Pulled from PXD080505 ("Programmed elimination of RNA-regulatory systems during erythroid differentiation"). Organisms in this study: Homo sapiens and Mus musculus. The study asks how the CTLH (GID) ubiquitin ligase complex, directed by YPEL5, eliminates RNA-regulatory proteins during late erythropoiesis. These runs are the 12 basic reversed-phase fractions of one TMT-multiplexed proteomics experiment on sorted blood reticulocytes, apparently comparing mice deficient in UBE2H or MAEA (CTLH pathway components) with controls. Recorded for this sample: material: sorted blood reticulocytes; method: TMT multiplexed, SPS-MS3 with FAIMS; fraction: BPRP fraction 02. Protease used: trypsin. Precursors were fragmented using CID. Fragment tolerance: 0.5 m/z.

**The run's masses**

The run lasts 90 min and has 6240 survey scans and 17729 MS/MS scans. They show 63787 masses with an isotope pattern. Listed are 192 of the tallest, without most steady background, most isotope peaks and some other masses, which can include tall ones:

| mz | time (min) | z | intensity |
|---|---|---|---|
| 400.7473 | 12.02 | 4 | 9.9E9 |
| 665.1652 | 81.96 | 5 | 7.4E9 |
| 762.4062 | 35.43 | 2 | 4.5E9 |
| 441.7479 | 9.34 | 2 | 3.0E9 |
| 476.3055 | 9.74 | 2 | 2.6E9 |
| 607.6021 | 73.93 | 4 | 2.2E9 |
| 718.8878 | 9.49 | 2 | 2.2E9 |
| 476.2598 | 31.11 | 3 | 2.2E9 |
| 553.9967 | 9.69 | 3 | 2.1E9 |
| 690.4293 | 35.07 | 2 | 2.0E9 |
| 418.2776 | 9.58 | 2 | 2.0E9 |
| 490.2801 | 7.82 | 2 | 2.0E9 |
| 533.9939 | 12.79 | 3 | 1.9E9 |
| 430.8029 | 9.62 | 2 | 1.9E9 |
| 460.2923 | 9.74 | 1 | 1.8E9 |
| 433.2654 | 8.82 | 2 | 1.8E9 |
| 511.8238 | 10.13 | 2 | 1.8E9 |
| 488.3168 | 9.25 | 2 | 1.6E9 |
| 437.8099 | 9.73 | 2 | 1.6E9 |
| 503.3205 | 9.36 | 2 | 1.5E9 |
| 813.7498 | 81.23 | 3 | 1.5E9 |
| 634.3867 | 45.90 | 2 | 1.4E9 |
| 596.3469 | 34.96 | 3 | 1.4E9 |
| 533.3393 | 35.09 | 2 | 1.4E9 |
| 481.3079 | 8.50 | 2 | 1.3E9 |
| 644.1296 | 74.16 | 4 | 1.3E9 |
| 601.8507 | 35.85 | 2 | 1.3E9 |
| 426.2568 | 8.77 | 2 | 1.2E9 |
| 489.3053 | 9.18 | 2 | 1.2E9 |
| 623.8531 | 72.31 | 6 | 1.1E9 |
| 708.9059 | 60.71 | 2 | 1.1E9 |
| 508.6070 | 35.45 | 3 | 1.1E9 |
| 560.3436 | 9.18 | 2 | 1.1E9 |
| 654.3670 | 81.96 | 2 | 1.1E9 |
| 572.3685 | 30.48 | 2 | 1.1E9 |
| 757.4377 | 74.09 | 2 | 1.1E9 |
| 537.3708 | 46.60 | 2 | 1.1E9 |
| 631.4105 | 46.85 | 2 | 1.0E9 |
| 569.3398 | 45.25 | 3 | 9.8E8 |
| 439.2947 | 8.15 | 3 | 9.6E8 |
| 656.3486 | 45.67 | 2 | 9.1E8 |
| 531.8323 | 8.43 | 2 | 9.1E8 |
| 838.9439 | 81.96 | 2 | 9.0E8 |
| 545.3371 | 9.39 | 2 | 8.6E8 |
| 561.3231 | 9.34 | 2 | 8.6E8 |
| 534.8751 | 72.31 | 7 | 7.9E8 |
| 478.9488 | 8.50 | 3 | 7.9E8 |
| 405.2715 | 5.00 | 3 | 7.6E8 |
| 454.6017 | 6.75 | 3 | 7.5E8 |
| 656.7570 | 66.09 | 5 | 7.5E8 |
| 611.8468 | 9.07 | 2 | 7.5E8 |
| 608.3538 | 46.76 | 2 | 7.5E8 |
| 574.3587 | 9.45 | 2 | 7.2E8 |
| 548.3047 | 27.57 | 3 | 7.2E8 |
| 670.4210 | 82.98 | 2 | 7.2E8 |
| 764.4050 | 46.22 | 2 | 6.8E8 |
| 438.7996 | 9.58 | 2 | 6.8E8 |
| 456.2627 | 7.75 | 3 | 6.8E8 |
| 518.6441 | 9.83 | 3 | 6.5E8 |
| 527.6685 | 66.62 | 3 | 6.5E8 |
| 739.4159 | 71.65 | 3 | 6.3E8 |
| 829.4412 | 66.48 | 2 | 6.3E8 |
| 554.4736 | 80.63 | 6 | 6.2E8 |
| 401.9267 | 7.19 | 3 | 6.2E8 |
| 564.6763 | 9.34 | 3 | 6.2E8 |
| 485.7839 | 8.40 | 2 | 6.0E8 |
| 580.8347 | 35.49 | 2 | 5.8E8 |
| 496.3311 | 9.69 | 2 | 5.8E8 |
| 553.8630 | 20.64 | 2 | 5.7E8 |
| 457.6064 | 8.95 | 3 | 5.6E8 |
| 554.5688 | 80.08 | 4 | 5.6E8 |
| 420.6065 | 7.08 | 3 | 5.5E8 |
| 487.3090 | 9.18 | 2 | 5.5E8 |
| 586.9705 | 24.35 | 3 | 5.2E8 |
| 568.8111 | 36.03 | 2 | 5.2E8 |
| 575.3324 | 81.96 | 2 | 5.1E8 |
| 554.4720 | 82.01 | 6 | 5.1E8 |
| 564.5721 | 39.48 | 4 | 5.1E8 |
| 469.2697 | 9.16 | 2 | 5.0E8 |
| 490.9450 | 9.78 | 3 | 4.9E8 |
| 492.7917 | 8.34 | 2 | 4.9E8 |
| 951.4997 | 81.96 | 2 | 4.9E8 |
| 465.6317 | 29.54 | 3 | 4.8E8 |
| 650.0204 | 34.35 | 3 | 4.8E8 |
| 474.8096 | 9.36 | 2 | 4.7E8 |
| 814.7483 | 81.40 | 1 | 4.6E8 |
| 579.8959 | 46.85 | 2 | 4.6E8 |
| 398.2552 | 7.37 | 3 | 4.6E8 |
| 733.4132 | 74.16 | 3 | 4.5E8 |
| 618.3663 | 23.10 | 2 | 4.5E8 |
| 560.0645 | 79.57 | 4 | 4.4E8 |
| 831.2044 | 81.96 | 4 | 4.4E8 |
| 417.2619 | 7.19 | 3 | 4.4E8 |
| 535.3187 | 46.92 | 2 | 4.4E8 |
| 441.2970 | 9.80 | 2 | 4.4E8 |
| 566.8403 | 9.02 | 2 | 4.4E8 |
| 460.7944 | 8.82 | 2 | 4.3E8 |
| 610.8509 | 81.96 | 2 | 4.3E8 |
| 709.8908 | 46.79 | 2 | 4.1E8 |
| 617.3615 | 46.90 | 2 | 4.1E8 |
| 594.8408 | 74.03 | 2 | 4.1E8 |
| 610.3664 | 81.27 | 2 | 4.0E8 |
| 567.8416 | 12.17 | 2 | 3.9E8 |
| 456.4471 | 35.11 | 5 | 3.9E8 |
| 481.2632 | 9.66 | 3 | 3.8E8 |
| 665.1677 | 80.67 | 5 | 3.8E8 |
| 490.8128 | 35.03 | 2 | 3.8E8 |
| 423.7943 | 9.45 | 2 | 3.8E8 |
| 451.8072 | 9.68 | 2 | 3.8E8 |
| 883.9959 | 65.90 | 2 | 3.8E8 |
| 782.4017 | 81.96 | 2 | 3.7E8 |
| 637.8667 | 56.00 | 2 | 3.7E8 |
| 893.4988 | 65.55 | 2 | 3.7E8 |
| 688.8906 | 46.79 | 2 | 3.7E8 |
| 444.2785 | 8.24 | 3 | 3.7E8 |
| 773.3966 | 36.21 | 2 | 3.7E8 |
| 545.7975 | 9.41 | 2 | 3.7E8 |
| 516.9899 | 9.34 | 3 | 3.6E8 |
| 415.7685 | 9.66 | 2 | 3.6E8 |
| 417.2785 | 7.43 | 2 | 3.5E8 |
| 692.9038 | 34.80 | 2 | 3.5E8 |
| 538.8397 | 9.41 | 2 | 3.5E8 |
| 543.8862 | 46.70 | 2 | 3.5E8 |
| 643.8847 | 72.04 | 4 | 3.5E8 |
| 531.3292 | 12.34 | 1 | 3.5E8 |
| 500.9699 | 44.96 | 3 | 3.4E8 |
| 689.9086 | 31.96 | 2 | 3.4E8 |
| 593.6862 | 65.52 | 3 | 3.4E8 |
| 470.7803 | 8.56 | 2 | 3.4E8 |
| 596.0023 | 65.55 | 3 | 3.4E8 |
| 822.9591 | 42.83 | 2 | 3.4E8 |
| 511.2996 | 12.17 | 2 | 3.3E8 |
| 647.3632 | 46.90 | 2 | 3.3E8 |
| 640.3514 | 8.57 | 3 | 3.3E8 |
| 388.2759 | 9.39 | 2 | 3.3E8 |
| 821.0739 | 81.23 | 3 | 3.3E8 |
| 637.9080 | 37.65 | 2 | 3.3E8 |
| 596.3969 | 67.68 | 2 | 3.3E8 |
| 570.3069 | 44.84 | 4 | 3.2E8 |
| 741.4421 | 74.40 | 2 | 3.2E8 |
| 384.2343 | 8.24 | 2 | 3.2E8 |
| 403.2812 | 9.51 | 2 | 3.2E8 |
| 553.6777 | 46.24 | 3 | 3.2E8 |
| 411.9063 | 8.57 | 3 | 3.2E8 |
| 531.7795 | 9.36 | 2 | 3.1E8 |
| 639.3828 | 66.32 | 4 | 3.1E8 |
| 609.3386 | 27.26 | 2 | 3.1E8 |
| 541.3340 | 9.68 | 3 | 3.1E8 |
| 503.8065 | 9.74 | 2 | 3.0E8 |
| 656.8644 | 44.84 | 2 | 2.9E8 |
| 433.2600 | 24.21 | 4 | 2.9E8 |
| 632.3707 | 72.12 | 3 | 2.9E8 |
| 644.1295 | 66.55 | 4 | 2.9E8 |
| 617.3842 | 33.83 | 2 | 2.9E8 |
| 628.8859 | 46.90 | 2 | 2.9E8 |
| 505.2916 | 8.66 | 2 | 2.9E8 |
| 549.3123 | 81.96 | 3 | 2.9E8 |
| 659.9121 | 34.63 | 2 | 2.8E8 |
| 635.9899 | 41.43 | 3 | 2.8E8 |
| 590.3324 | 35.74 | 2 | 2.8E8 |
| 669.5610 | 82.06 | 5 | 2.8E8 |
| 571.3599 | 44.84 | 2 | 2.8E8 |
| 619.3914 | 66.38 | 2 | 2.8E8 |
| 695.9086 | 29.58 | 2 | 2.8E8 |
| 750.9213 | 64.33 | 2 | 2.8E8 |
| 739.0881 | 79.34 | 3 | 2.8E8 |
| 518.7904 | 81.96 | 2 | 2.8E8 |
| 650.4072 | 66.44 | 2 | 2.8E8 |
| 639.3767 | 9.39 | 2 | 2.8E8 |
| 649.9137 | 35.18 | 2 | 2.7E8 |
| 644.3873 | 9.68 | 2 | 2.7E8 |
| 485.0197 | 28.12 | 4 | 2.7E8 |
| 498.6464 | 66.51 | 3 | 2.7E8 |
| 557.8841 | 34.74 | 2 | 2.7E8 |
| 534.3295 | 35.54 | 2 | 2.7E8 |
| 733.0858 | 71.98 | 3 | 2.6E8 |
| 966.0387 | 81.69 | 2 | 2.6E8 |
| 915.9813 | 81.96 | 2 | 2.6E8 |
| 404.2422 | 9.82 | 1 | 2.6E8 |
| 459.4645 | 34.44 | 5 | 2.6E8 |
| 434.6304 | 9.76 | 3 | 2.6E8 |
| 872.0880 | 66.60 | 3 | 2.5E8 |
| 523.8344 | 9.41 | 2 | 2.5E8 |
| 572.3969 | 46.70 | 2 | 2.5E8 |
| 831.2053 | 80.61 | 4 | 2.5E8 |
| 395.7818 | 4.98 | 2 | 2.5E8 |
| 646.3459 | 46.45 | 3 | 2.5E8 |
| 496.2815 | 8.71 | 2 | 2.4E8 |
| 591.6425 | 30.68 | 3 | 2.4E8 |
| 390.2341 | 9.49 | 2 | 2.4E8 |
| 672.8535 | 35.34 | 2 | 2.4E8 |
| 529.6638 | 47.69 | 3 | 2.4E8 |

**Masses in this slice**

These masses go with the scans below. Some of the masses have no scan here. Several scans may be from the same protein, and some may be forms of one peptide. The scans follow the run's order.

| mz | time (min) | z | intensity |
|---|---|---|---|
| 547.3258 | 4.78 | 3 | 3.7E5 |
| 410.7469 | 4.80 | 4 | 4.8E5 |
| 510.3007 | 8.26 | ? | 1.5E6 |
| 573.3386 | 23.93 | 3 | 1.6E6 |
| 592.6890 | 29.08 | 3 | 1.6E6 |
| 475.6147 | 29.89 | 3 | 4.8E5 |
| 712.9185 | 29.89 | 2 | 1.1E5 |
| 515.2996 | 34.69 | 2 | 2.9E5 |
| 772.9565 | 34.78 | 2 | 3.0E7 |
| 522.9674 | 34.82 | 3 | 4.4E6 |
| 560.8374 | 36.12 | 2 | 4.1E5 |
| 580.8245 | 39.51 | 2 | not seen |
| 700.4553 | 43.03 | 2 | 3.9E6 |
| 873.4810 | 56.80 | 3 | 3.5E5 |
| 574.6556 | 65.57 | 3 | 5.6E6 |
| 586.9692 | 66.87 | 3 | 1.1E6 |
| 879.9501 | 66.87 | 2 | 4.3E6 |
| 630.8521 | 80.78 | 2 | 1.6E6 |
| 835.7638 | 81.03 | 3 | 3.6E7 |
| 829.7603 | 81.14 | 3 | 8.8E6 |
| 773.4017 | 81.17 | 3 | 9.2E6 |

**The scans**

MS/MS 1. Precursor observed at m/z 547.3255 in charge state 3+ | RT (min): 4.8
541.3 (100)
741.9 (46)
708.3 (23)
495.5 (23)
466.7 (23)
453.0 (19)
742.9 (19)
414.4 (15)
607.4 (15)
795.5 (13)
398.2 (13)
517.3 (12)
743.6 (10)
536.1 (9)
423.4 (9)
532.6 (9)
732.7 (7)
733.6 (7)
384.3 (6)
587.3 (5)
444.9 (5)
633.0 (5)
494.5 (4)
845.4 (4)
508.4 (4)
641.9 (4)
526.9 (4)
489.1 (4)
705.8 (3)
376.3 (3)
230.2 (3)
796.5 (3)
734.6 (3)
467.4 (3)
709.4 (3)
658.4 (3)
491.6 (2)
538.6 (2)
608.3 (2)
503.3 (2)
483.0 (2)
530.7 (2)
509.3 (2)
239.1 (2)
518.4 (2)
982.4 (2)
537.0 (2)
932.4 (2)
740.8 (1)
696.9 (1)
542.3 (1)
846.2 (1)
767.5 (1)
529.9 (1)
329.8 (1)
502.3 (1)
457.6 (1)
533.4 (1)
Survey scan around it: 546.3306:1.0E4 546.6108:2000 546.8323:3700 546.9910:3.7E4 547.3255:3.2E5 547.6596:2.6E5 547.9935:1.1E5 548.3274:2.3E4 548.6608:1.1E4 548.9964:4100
Suggested sequence: [TMT6plex]-K[TMT6plex]AHHTAC[Carbamidomethyl]K[TMT6plex] 99%
Peak identities:
541.3 p-H2O 3+
708.3 y4
466.7 b4 2+
414.4 y5-H2O 2+
607.4 y3
795.5 b3
398.2 b3 2+
517.3 b5 2+
423.4 y5 2+
587.3 b1
633.0 b7 2+
845.4 y5
508.4 b5-H2O 2+
376.3 y1
796.5 b3 iso1
709.4 y4 iso1
658.4 b2
608.3 y3 iso1
982.4 y6
846.2 y5 iso1

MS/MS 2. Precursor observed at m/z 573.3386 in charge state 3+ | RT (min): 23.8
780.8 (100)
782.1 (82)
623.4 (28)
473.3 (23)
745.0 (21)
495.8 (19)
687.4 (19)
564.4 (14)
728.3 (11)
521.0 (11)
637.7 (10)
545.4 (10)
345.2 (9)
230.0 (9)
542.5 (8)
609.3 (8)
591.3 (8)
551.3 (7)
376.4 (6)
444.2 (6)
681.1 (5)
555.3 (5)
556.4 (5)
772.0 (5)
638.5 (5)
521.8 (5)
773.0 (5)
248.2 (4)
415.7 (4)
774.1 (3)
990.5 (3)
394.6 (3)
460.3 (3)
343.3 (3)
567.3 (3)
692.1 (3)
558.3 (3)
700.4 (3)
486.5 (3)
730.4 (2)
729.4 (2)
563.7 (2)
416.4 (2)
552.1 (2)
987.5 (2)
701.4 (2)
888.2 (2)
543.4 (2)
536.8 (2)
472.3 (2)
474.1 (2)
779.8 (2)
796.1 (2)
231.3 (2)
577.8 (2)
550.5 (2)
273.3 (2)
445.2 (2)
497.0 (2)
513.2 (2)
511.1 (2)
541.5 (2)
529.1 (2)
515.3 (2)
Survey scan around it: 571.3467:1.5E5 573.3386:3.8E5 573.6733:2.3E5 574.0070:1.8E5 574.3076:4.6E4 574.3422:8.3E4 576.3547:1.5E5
Suggested sequence: [TMT6plex]-DVFHC[Carbamidomethyl]K[TMT6plex]PK[TMT6plex] 99%
Peak identities:
623.4 b6 2+
473.3 y2
495.8 y4 2+
687.4 y7 2+
564.4 y5 2+
728.3 b4
637.7 y6 2+
345.2 b1
591.3 b3
444.2 b2
729.4 b4 iso1
474.1 y2 iso1
445.2 b2 iso1

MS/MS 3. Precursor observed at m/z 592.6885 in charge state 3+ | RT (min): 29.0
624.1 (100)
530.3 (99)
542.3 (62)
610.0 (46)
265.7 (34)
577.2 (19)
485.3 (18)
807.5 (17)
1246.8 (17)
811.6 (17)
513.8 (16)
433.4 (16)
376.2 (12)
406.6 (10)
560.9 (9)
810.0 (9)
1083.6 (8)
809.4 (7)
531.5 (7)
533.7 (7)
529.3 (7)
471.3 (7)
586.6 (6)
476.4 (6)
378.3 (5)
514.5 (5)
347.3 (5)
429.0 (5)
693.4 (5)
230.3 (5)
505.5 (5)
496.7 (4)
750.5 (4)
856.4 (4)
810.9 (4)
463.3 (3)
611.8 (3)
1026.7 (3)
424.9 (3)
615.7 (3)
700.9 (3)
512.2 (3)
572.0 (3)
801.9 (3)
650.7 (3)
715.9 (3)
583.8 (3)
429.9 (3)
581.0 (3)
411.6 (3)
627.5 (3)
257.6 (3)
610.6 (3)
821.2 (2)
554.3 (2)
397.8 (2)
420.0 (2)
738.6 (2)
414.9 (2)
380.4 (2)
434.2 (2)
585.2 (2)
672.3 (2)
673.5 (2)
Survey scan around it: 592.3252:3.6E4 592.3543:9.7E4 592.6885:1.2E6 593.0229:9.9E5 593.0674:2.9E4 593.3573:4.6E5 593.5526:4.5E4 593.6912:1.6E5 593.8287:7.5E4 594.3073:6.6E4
Suggested sequence: [TMT6plex]-RQLQTLGGYPGK[TMT6plex] 99%
Peak identities:
624.1 b9 2+
530.3 y3
542.3 b8 2+
265.7 y3 2+
485.3 b6 2+
807.5 y6
1246.8 b9
513.8 b7 2+
433.4 y2
376.2 y1
1083.6 b8
531.5 y3 iso1
378.3 b4 2+
693.4 y4
750.5 y5
1026.7 b7
700.9 b11 2+
627.5 b3
257.6 b2 2+
434.2 y2 iso1

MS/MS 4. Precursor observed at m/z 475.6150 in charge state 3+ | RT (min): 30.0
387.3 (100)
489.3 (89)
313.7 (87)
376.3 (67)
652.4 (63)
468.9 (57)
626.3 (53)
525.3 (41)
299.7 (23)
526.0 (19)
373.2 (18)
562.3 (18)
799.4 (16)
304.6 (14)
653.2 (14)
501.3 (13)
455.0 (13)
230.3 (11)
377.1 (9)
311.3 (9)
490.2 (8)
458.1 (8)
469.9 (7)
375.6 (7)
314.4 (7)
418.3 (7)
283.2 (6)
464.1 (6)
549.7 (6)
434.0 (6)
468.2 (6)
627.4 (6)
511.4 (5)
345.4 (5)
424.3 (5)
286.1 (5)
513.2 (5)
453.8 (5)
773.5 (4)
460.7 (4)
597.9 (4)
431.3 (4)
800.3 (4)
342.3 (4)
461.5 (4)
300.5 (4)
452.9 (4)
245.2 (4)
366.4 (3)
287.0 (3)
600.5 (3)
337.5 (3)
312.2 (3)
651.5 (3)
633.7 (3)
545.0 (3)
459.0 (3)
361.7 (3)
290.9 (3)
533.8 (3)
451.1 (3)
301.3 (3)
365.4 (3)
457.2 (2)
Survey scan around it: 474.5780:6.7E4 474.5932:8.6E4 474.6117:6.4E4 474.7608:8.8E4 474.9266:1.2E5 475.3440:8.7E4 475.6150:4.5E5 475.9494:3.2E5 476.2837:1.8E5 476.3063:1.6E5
Suggested sequence: [TMT6plex]-TASHFYIK[TMT6plex] 98%
Peak identities:
387.3 b5 2+
489.3 y2 or b3
313.7 b4 2+
376.3 y1
652.4 y3
468.9 y5 2+ or b6 2+
626.3 b4
525.3 b7 2+
799.4 y4
304.6 b4-H2O 2+
653.2 y3 iso1
377.1 y1 iso1
627.4 b4 iso1
773.5 b5
800.3 y4 iso1

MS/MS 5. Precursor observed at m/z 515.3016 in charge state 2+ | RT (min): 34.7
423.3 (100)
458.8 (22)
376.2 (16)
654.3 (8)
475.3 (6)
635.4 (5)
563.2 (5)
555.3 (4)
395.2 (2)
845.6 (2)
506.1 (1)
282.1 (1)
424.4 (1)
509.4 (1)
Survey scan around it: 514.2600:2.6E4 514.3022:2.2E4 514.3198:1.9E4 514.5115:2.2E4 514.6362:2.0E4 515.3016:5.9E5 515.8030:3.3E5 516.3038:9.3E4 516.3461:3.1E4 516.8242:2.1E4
Suggested sequence: [Acetyl]-AAPLC[Carbamidomethyl]VK[TMT6plex] 99%
Peak identities:
423.3 y5 2+
458.8 y6 2+
376.2 y1
654.3 b6
475.3 y2
635.4 y3
555.3 b5
395.2 b4

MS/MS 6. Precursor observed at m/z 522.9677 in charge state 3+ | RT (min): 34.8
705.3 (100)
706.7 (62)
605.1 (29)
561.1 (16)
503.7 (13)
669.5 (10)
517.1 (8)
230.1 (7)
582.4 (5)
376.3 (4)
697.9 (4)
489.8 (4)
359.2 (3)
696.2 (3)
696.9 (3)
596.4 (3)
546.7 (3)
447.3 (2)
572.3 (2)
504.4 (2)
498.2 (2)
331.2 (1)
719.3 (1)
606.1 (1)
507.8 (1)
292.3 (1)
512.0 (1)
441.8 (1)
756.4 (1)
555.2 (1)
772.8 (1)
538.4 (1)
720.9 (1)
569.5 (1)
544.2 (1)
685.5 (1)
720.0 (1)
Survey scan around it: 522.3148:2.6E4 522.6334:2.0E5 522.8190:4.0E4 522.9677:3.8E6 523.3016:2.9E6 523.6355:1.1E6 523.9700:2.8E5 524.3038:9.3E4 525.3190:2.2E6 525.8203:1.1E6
Suggested sequence: [TMT6plex]-EVNLAVENAK[TMT6plex] and a sodium ion in place of a proton (+21.982 Da), position not fixed by the fragments 90%
Peak identities:
605.1 y9 2+
561.1 b8 2+ or y3
503.7 b7 2+
517.1 p-H2O 3+
376.3 y1
359.2 b1
447.3 y2
756.4 b5

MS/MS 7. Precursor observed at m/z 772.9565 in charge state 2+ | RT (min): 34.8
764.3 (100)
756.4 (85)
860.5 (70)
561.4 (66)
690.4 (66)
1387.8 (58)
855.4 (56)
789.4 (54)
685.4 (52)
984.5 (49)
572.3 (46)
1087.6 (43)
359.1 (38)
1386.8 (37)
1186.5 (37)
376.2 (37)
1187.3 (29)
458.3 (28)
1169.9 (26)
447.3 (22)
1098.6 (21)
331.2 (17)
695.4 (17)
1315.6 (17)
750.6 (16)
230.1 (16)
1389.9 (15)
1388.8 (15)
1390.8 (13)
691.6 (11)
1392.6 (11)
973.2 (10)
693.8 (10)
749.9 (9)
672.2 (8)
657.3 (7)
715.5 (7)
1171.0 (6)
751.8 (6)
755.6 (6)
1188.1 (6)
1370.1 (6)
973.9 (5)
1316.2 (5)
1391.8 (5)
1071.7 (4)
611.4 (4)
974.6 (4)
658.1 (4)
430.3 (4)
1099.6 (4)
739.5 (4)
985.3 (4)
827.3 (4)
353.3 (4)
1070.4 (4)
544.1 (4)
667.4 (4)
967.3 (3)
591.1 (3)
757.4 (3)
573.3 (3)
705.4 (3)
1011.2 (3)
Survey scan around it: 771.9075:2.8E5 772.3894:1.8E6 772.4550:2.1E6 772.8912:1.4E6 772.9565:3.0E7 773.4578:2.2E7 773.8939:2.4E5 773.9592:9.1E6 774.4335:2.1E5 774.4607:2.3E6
Against scan 6, the neutral mass is about 21.98 Da lighter. The peaks in common include that scan's b1, b5, y1 and y2.
Suggested sequence: [TMT6plex]-EVNLAVENAK[TMT6plex] 99%
Peak identities:
764.3 p-H2O 2+
756.4 b5
860.5 y6
561.4 y3
690.4 y4
855.4 b6
789.4 y5
685.4 b4
984.5 b7
572.3 b3
1087.6 y8
359.1 b1
1186.5 y9
376.2 y1
458.3 b2
447.3 y2
1098.6 b8
331.2 a1
691.6 y4 iso1
657.3 a4
1099.6 b8 iso1
739.5 b5-NH3
985.3 b7 iso1
667.4 b4-H2O
757.4 b5 iso1
573.3 b3 iso1

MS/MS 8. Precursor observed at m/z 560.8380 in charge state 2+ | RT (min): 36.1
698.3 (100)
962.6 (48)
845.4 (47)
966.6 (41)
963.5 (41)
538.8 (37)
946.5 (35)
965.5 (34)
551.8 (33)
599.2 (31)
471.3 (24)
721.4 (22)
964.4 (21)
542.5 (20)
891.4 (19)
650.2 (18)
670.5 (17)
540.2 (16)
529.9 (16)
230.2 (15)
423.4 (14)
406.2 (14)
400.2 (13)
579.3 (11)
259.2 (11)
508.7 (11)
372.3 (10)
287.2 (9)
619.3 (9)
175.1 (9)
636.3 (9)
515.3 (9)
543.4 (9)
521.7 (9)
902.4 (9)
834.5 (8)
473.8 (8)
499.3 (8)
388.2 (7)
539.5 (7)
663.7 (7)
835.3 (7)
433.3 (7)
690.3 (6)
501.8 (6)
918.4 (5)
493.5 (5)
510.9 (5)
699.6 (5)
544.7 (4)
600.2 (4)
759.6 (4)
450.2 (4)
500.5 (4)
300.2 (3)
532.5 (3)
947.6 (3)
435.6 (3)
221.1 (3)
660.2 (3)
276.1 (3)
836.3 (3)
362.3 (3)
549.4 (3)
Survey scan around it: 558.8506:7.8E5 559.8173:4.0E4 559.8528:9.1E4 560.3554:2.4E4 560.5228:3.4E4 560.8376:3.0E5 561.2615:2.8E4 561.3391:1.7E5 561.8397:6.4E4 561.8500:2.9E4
Suggested sequence: [TMT6plex]-GLAAGVFTR 99%
Peak identities:
698.3 b6
845.4 b7
946.5 b8
551.8 p-H2O 2+
471.3 b3
721.4 y7
650.2 y6
406.2 y3-NH3
400.2 b2
579.3 y5
259.2 a1
372.3 a2
287.2 b1
175.1 y1
834.5 y8
947.6 b8 iso1
276.1 y2

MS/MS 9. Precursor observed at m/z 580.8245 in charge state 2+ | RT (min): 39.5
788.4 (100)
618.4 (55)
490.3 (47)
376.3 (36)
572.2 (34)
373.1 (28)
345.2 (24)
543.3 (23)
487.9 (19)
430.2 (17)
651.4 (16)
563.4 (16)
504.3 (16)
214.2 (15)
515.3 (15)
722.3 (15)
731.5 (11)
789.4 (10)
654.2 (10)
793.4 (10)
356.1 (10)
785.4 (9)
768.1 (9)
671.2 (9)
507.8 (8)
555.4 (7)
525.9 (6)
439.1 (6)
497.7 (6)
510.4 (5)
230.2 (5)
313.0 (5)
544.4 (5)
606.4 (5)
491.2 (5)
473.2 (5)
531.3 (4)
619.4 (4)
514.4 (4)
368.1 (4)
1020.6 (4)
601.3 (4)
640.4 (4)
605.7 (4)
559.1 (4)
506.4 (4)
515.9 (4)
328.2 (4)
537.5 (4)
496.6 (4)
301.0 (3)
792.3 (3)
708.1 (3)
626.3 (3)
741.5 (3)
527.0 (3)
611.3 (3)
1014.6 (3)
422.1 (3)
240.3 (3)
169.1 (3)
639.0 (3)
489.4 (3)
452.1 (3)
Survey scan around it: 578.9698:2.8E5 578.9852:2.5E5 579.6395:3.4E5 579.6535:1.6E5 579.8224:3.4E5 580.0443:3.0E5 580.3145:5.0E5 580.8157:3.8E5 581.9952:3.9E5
Suggested sequence: WWGLQNK[TMT6plex] 99%
Peak identities:
788.4 y5
618.4 y3
490.3 y2
376.3 y1
572.2 p-H2O 2+
373.1 b2
345.2 a2
543.3 b4
487.9 y6 2+
430.2 b3
515.3 a4
731.5 y4
789.4 y5 iso1
654.2 b5-NH3
785.4 b6
671.2 b5
544.4 b4 iso1
491.2 y2 iso1
619.4 y3 iso1
601.3 y3-NH3

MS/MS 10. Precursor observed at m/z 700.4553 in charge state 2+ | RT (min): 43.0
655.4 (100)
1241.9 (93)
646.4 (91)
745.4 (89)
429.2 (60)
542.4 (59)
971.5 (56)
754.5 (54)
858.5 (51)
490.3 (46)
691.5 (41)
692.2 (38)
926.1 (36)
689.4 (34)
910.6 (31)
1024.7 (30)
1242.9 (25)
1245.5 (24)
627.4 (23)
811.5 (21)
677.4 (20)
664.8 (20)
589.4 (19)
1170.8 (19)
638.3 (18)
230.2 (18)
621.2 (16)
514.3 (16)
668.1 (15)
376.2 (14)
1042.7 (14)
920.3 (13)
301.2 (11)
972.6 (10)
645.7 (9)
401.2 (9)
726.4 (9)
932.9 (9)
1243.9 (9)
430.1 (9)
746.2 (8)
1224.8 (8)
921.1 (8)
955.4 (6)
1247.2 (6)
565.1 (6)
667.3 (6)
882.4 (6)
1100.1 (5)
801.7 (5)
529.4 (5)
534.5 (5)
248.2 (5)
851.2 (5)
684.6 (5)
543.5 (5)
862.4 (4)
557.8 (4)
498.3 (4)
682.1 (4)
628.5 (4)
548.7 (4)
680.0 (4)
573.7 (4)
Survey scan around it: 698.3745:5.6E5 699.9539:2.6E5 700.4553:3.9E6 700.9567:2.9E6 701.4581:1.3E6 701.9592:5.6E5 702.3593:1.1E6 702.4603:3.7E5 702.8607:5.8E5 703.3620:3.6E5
Suggested sequence: [TMT6plex]-AQILVGVNK[TMT6plex] 99%
Peak identities:
655.4 b4
646.4 y4
745.4 y5
429.2 b2
542.4 b3
971.5 y7
754.5 b5
858.5 y6
490.3 y2
691.5 p-H2O 2+
910.6 b7
1024.7 b8
627.4 a4
811.5 b6
589.4 y3
638.3 b4-NH3
514.3 a3
376.2 y1
301.2 b1
972.6 y7 iso1
401.2 a2
430.1 b2 iso1
746.2 y5 iso1
543.5 b3 iso1

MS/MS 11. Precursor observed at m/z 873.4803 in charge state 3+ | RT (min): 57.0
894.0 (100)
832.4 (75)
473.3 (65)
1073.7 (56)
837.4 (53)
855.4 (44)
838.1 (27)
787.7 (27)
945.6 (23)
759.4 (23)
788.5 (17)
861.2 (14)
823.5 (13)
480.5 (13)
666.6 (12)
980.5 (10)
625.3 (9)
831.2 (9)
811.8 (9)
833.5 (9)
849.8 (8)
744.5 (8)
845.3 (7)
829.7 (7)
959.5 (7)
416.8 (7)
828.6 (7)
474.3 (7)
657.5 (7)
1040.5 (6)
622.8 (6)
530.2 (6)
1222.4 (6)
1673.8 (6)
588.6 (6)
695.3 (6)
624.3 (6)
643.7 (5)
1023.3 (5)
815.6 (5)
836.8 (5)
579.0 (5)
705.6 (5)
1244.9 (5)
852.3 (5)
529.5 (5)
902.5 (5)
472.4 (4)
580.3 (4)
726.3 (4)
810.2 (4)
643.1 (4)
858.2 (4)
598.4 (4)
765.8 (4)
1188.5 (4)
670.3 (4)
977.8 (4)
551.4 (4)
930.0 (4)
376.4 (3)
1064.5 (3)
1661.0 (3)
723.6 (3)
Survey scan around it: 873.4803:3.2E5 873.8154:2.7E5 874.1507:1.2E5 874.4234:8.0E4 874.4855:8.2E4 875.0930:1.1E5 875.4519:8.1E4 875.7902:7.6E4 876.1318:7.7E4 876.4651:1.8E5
Suggested sequence: [TMT6plex]-K[TMT6plex]AGEDGEVSGEGVLPFDPK[TMT6plex] 99%
Peak identities:
894.0 b14 2+
832.4 y5
473.3 y2
1073.7 b17 2+
837.4 b13 2+
787.7 b12 2+
945.6 y6
759.4 b11 2+
480.5 b5 2+
666.6 b9 2+
833.5 y5 iso1
959.5 b5
416.8 y5 2+
474.3 y2 iso1
622.8 b8 2+
1673.8 b13
551.4 y8 2+
376.4 y1

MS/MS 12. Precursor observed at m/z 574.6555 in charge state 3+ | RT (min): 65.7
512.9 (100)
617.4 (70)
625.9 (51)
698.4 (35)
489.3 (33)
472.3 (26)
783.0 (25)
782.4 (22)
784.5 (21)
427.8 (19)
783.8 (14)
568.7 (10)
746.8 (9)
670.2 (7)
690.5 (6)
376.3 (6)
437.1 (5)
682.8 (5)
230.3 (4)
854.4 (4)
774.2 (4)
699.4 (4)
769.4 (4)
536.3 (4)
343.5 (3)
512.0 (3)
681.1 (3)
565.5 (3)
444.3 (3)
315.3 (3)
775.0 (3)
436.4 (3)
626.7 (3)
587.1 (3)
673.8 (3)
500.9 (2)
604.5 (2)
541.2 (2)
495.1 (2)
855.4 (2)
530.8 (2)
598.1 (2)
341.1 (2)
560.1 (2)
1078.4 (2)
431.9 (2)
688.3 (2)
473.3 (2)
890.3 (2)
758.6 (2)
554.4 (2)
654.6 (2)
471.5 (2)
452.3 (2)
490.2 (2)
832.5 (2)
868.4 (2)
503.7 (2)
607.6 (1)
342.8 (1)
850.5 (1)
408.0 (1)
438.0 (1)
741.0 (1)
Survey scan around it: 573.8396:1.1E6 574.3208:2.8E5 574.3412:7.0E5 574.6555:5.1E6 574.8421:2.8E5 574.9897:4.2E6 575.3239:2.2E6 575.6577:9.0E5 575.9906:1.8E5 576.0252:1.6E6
Suggested sequence: [TMT6plex]-LEPEAVPMDLK[TMT6plex] + a sodium ion in place of a proton (+21.982 Da) (site open) 90%
Peak identities:
512.9 y7 2+
617.4 b9 2+
625.9 y9 2+
698.4 b4
489.3 y2
472.3 b2
427.8 y5 2+
690.5 y10 2+
376.3 y1
854.4 y5
699.4 b4 iso1
769.4 b5
444.3 a2
315.3 a1
673.8 b10 2+
541.2 a3
855.4 y5 iso1
473.3 b2 iso1
490.2 y2 iso1
868.4 b6

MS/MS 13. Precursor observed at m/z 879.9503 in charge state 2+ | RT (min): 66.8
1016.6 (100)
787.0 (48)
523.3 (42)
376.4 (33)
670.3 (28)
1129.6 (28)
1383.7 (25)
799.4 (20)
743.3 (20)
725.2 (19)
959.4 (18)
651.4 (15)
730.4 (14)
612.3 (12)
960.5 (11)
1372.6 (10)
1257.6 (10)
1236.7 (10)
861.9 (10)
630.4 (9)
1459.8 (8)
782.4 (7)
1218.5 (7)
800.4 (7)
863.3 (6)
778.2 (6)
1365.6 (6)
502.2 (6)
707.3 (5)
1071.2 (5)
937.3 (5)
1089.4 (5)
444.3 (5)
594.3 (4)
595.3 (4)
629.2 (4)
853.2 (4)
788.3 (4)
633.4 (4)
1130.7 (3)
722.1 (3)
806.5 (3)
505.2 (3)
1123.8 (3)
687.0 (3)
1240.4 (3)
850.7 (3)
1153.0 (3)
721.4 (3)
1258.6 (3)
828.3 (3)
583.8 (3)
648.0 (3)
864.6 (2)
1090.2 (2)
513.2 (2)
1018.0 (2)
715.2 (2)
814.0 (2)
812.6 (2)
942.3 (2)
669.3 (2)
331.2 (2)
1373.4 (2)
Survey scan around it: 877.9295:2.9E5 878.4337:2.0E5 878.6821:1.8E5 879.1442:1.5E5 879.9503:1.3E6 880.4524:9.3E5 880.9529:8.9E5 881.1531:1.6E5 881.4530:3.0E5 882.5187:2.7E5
Suggested sequence: SVLSDQLGC[Carbamidomethyl]EFFK[TMT6plex] 99%
Peak identities:
1016.6 y6
787.0 y11 2+
523.3 y2
376.4 y1
670.3 y3
1129.6 y7
1383.7 b12
799.4 y4
743.3 b7
725.2 b7-H2O
959.4 y5
730.4 y10 2+
612.3 b6-H2O
1372.6 y9
1257.6 y8
1236.7 b11
630.4 b6
1459.8 y10
1218.5 b11-H2O
1365.6 b12-H2O
502.2 b5
1089.4 b10
1130.7 y7 iso1
687.0 y9 2+
1258.6 y8 iso1
1373.4 y9 iso1

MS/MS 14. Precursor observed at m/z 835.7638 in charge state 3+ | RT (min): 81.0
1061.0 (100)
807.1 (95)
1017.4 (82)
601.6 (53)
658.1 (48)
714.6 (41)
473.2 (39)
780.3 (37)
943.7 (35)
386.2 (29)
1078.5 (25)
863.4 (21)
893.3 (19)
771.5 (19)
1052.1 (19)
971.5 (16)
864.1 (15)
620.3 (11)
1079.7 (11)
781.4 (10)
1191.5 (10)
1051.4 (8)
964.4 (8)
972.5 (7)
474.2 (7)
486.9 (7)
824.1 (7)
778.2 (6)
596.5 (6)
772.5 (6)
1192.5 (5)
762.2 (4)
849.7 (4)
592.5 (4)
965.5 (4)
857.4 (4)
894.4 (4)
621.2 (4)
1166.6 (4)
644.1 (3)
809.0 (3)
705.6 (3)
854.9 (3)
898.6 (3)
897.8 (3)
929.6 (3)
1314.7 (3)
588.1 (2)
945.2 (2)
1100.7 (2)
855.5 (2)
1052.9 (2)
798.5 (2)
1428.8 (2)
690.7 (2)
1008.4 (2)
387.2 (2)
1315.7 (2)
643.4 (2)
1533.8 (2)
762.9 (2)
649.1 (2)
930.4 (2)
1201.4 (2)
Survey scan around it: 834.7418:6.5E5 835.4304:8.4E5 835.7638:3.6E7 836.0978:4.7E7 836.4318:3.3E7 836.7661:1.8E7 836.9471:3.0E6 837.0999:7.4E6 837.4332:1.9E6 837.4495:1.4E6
Suggested sequence: [TMT6plex]-HLYTLDGGDIINALC[Carbamidomethyl]FSPNR 99%
Peak identities:
1061.0 b17 2+
807.1 b13 2+
1017.4 b16 2+
601.6 b9 2+
658.1 b10 2+
714.6 b11 2+
473.2 y4
780.3 y6
943.7 b15 2+
386.2 y3
1078.5 y9
863.4 b14 2+
893.3 y7
771.5 b12 2+
620.3 y5
781.4 y6 iso1
1191.5 y10
964.4 y8
972.5 b6
474.2 y4 iso1
486.9 b6 2+
596.5 y10 2+
1192.5 y10 iso1
965.5 y8 iso1
857.4 b5
894.4 y7 iso1
621.2 y5 iso1
1314.7 b10
387.2 y3 iso1
1315.7 b10 iso1
643.4 b3
1533.8 y14

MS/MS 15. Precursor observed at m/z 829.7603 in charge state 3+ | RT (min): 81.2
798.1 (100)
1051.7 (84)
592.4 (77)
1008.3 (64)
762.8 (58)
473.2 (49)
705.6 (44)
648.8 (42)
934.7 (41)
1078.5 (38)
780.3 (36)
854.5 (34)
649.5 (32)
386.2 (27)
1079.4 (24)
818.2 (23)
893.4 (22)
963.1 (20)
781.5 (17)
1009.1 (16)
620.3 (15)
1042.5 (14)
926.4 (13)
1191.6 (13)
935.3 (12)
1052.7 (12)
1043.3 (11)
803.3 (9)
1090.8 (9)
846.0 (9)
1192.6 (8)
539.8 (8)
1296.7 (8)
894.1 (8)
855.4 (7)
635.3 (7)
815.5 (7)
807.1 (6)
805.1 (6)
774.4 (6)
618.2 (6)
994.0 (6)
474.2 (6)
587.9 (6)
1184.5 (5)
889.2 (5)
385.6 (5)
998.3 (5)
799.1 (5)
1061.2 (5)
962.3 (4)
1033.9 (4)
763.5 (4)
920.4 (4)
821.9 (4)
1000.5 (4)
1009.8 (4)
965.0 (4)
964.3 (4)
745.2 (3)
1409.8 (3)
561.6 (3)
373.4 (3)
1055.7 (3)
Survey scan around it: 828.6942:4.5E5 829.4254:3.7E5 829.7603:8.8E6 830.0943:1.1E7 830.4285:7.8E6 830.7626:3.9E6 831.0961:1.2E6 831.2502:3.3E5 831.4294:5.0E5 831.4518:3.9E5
Suggested sequence: [TMT6plex]-HLYT[Dehydrated]LDGGDIINALC[Carbamidomethyl]FSPNR 35% or [TMT6plex]-HLYTLD[Dehydrated]GGDIINALC[Carbamidomethyl]FSPNR 25% or [TMT6plex]-HLYTLDGGD[Dehydrated]IINALC[Carbamidomethyl]FSPNR 20%
Localization is not certain.
Peak identities (first sequence):
798.1 b13 2+
1051.7 b17 2+
592.4 b9 2+
1008.3 b16 2+
762.8 b12 2+
473.2 y4
705.6 b11 2+
648.8 b10 2+
934.7 b15 2+
1078.5 y9
780.3 y6
854.5 b14 2+
386.2 y3
1079.4 y9 iso1
893.4 y7
781.5 y6 iso1
620.3 y5
1042.5 b17-H2O 2+
926.4 a6 or b15-NH3 2+
1191.6 y10
1192.6 y10 iso1
539.8 y9 2+
1296.7 b10
474.2 y4 iso1
1061.2 y19 2+
964.3 y8
1409.8 b11

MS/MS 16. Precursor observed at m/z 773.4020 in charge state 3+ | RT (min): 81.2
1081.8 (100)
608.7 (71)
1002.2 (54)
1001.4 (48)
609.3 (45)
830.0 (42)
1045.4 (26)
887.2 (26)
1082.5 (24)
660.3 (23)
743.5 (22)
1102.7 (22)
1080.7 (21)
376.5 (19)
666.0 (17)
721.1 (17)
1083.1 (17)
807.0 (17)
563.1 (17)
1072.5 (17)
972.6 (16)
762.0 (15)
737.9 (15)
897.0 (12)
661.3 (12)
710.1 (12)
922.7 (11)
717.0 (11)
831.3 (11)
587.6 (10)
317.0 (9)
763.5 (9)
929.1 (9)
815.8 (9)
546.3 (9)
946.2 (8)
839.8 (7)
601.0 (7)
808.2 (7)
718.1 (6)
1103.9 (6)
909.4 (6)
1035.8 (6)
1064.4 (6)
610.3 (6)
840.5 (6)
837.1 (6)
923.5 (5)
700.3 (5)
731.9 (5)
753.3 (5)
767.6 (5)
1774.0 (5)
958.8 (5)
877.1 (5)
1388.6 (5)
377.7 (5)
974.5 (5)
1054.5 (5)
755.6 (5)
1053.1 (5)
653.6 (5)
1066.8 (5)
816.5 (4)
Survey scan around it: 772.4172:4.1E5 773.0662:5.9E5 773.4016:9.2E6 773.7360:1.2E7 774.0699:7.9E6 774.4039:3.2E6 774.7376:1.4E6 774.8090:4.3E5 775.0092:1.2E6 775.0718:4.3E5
Suggested sequence: [TMT6plex]-SPLIIFSDC[Carbamidomethyl]NMENAVK[TMT6plex], carrying a sodium ion in place of a proton (+21.982 Da) at an undetermined site 90%
Peak identities:
608.7 y8 2+
1001.4 y15 2+
830.0 b12 2+
887.2 b13 2+
660.3 y4
1102.7 b8
376.5 y1
661.3 y4 iso1
710.1 y10 2+
922.7 b14 2+
831.3 y12-H2O 2+
546.3 y3
839.8 y12 2+
1103.9 b8 iso1
767.6 p-H2O 3+
1774.0 y13-H2O
377.7 y1 iso1

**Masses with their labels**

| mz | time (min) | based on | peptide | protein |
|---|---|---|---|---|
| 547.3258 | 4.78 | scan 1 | [TMT6plex]-K[TMT6plex]AHHTAC[Carbamidomethyl]K[TMT6plex] | Pacsin2 |
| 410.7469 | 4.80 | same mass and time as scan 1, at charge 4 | [TMT6plex]-K[TMT6plex]AHHTAC[Carbamidomethyl]K[TMT6plex] | Pacsin2 |
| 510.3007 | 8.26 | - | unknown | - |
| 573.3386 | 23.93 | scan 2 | [TMT6plex]-DVFHC[Carbamidomethyl]K[TMT6plex]PK[TMT6plex] | Slfn14 |
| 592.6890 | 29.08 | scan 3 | [TMT6plex]-RQLQTLGGYPGK[TMT6plex] | Slfn14 |
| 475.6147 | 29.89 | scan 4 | [TMT6plex]-TASHFYIK[TMT6plex] | Ascc3 |
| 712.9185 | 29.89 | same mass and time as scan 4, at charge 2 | [TMT6plex]-TASHFYIK[TMT6plex] | Ascc3 |
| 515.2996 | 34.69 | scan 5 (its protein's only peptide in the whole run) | [Acetyl]-AAPLC[Carbamidomethyl]VK[TMT6plex] | Urm1 (rests on one peptide) |
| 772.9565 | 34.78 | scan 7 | [TMT6plex]-EVNLAVENAK[TMT6plex] | Aldh9a1 |
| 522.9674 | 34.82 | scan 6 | [TMT6plex]-EVNLAVENAK[TMT6plex], carrying a sodium ion in place of a proton (+21.982 Da) at an undetermined site | Aldh9a1 |
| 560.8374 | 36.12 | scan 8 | [TMT6plex]-GLAAGVFTR | Aldh9a1 |
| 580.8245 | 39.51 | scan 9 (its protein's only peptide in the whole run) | WWGLQNK[TMT6plex] | Pitpna (rests on one peptide) |
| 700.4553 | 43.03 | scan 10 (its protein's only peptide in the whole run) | [TMT6plex]-AQILVGVNK[TMT6plex] | Bche (rests on one peptide) |
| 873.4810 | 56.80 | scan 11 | [TMT6plex]-K[TMT6plex]AGEDGEVSGEGVLPFDPK[TMT6plex] | Ascc3 |
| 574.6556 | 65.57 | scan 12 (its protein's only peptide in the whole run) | [TMT6plex]-LEPEAVPMDLK[TMT6plex] with a sodium ion in place of a proton (+21.982 Da); the site is not settled | Trim58 (rests on one peptide) |
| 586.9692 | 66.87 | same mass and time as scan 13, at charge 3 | SVLSDQLGC[Carbamidomethyl]EFFK[TMT6plex] | Slfn14 |
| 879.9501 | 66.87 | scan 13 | SVLSDQLGC[Carbamidomethyl]EFFK[TMT6plex] | Slfn14 |
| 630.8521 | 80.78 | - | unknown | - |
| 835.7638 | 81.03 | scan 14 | [TMT6plex]-HLYTLDGGDIINALC[Carbamidomethyl]FSPNR | Rack1 |
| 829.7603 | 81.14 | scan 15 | [TMT6plex]-HLYT[Dehydrated]LDGGDIINALC[Carbamidomethyl]FSPNR (site uncertain) | Rack1 |
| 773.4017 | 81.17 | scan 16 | [TMT6plex]-SPLIIFSDC[Carbamidomethyl]NMENAVK[TMT6plex] plus a sodium ion in place of a proton (+21.982 Da), site not determined | Aldh9a1 |

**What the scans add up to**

- Scans 2, 3 and 13: 3 peptides of Protein SLFN14 (Slfn14, V9GXG1). These scans cover residues 485-496, 548-560 and 603-610 of its 899 residues.
- Scans 4 and 11: 2 peptides of Activating signal cointegrator 1 complex subunit 3 (Ascc3, E9PZJ8). These scans cover residues 353-371 and 985-992 of its 2198 residues.
- Scans 6, 7, 8 and 16: 3 peptides of 4-trimethylaminobutyraldehyde dehydrogenase (Aldh9a1, Q9JLJ2). These scans cover residues 50-59, 259-274 and 418-426 of its 494 residues.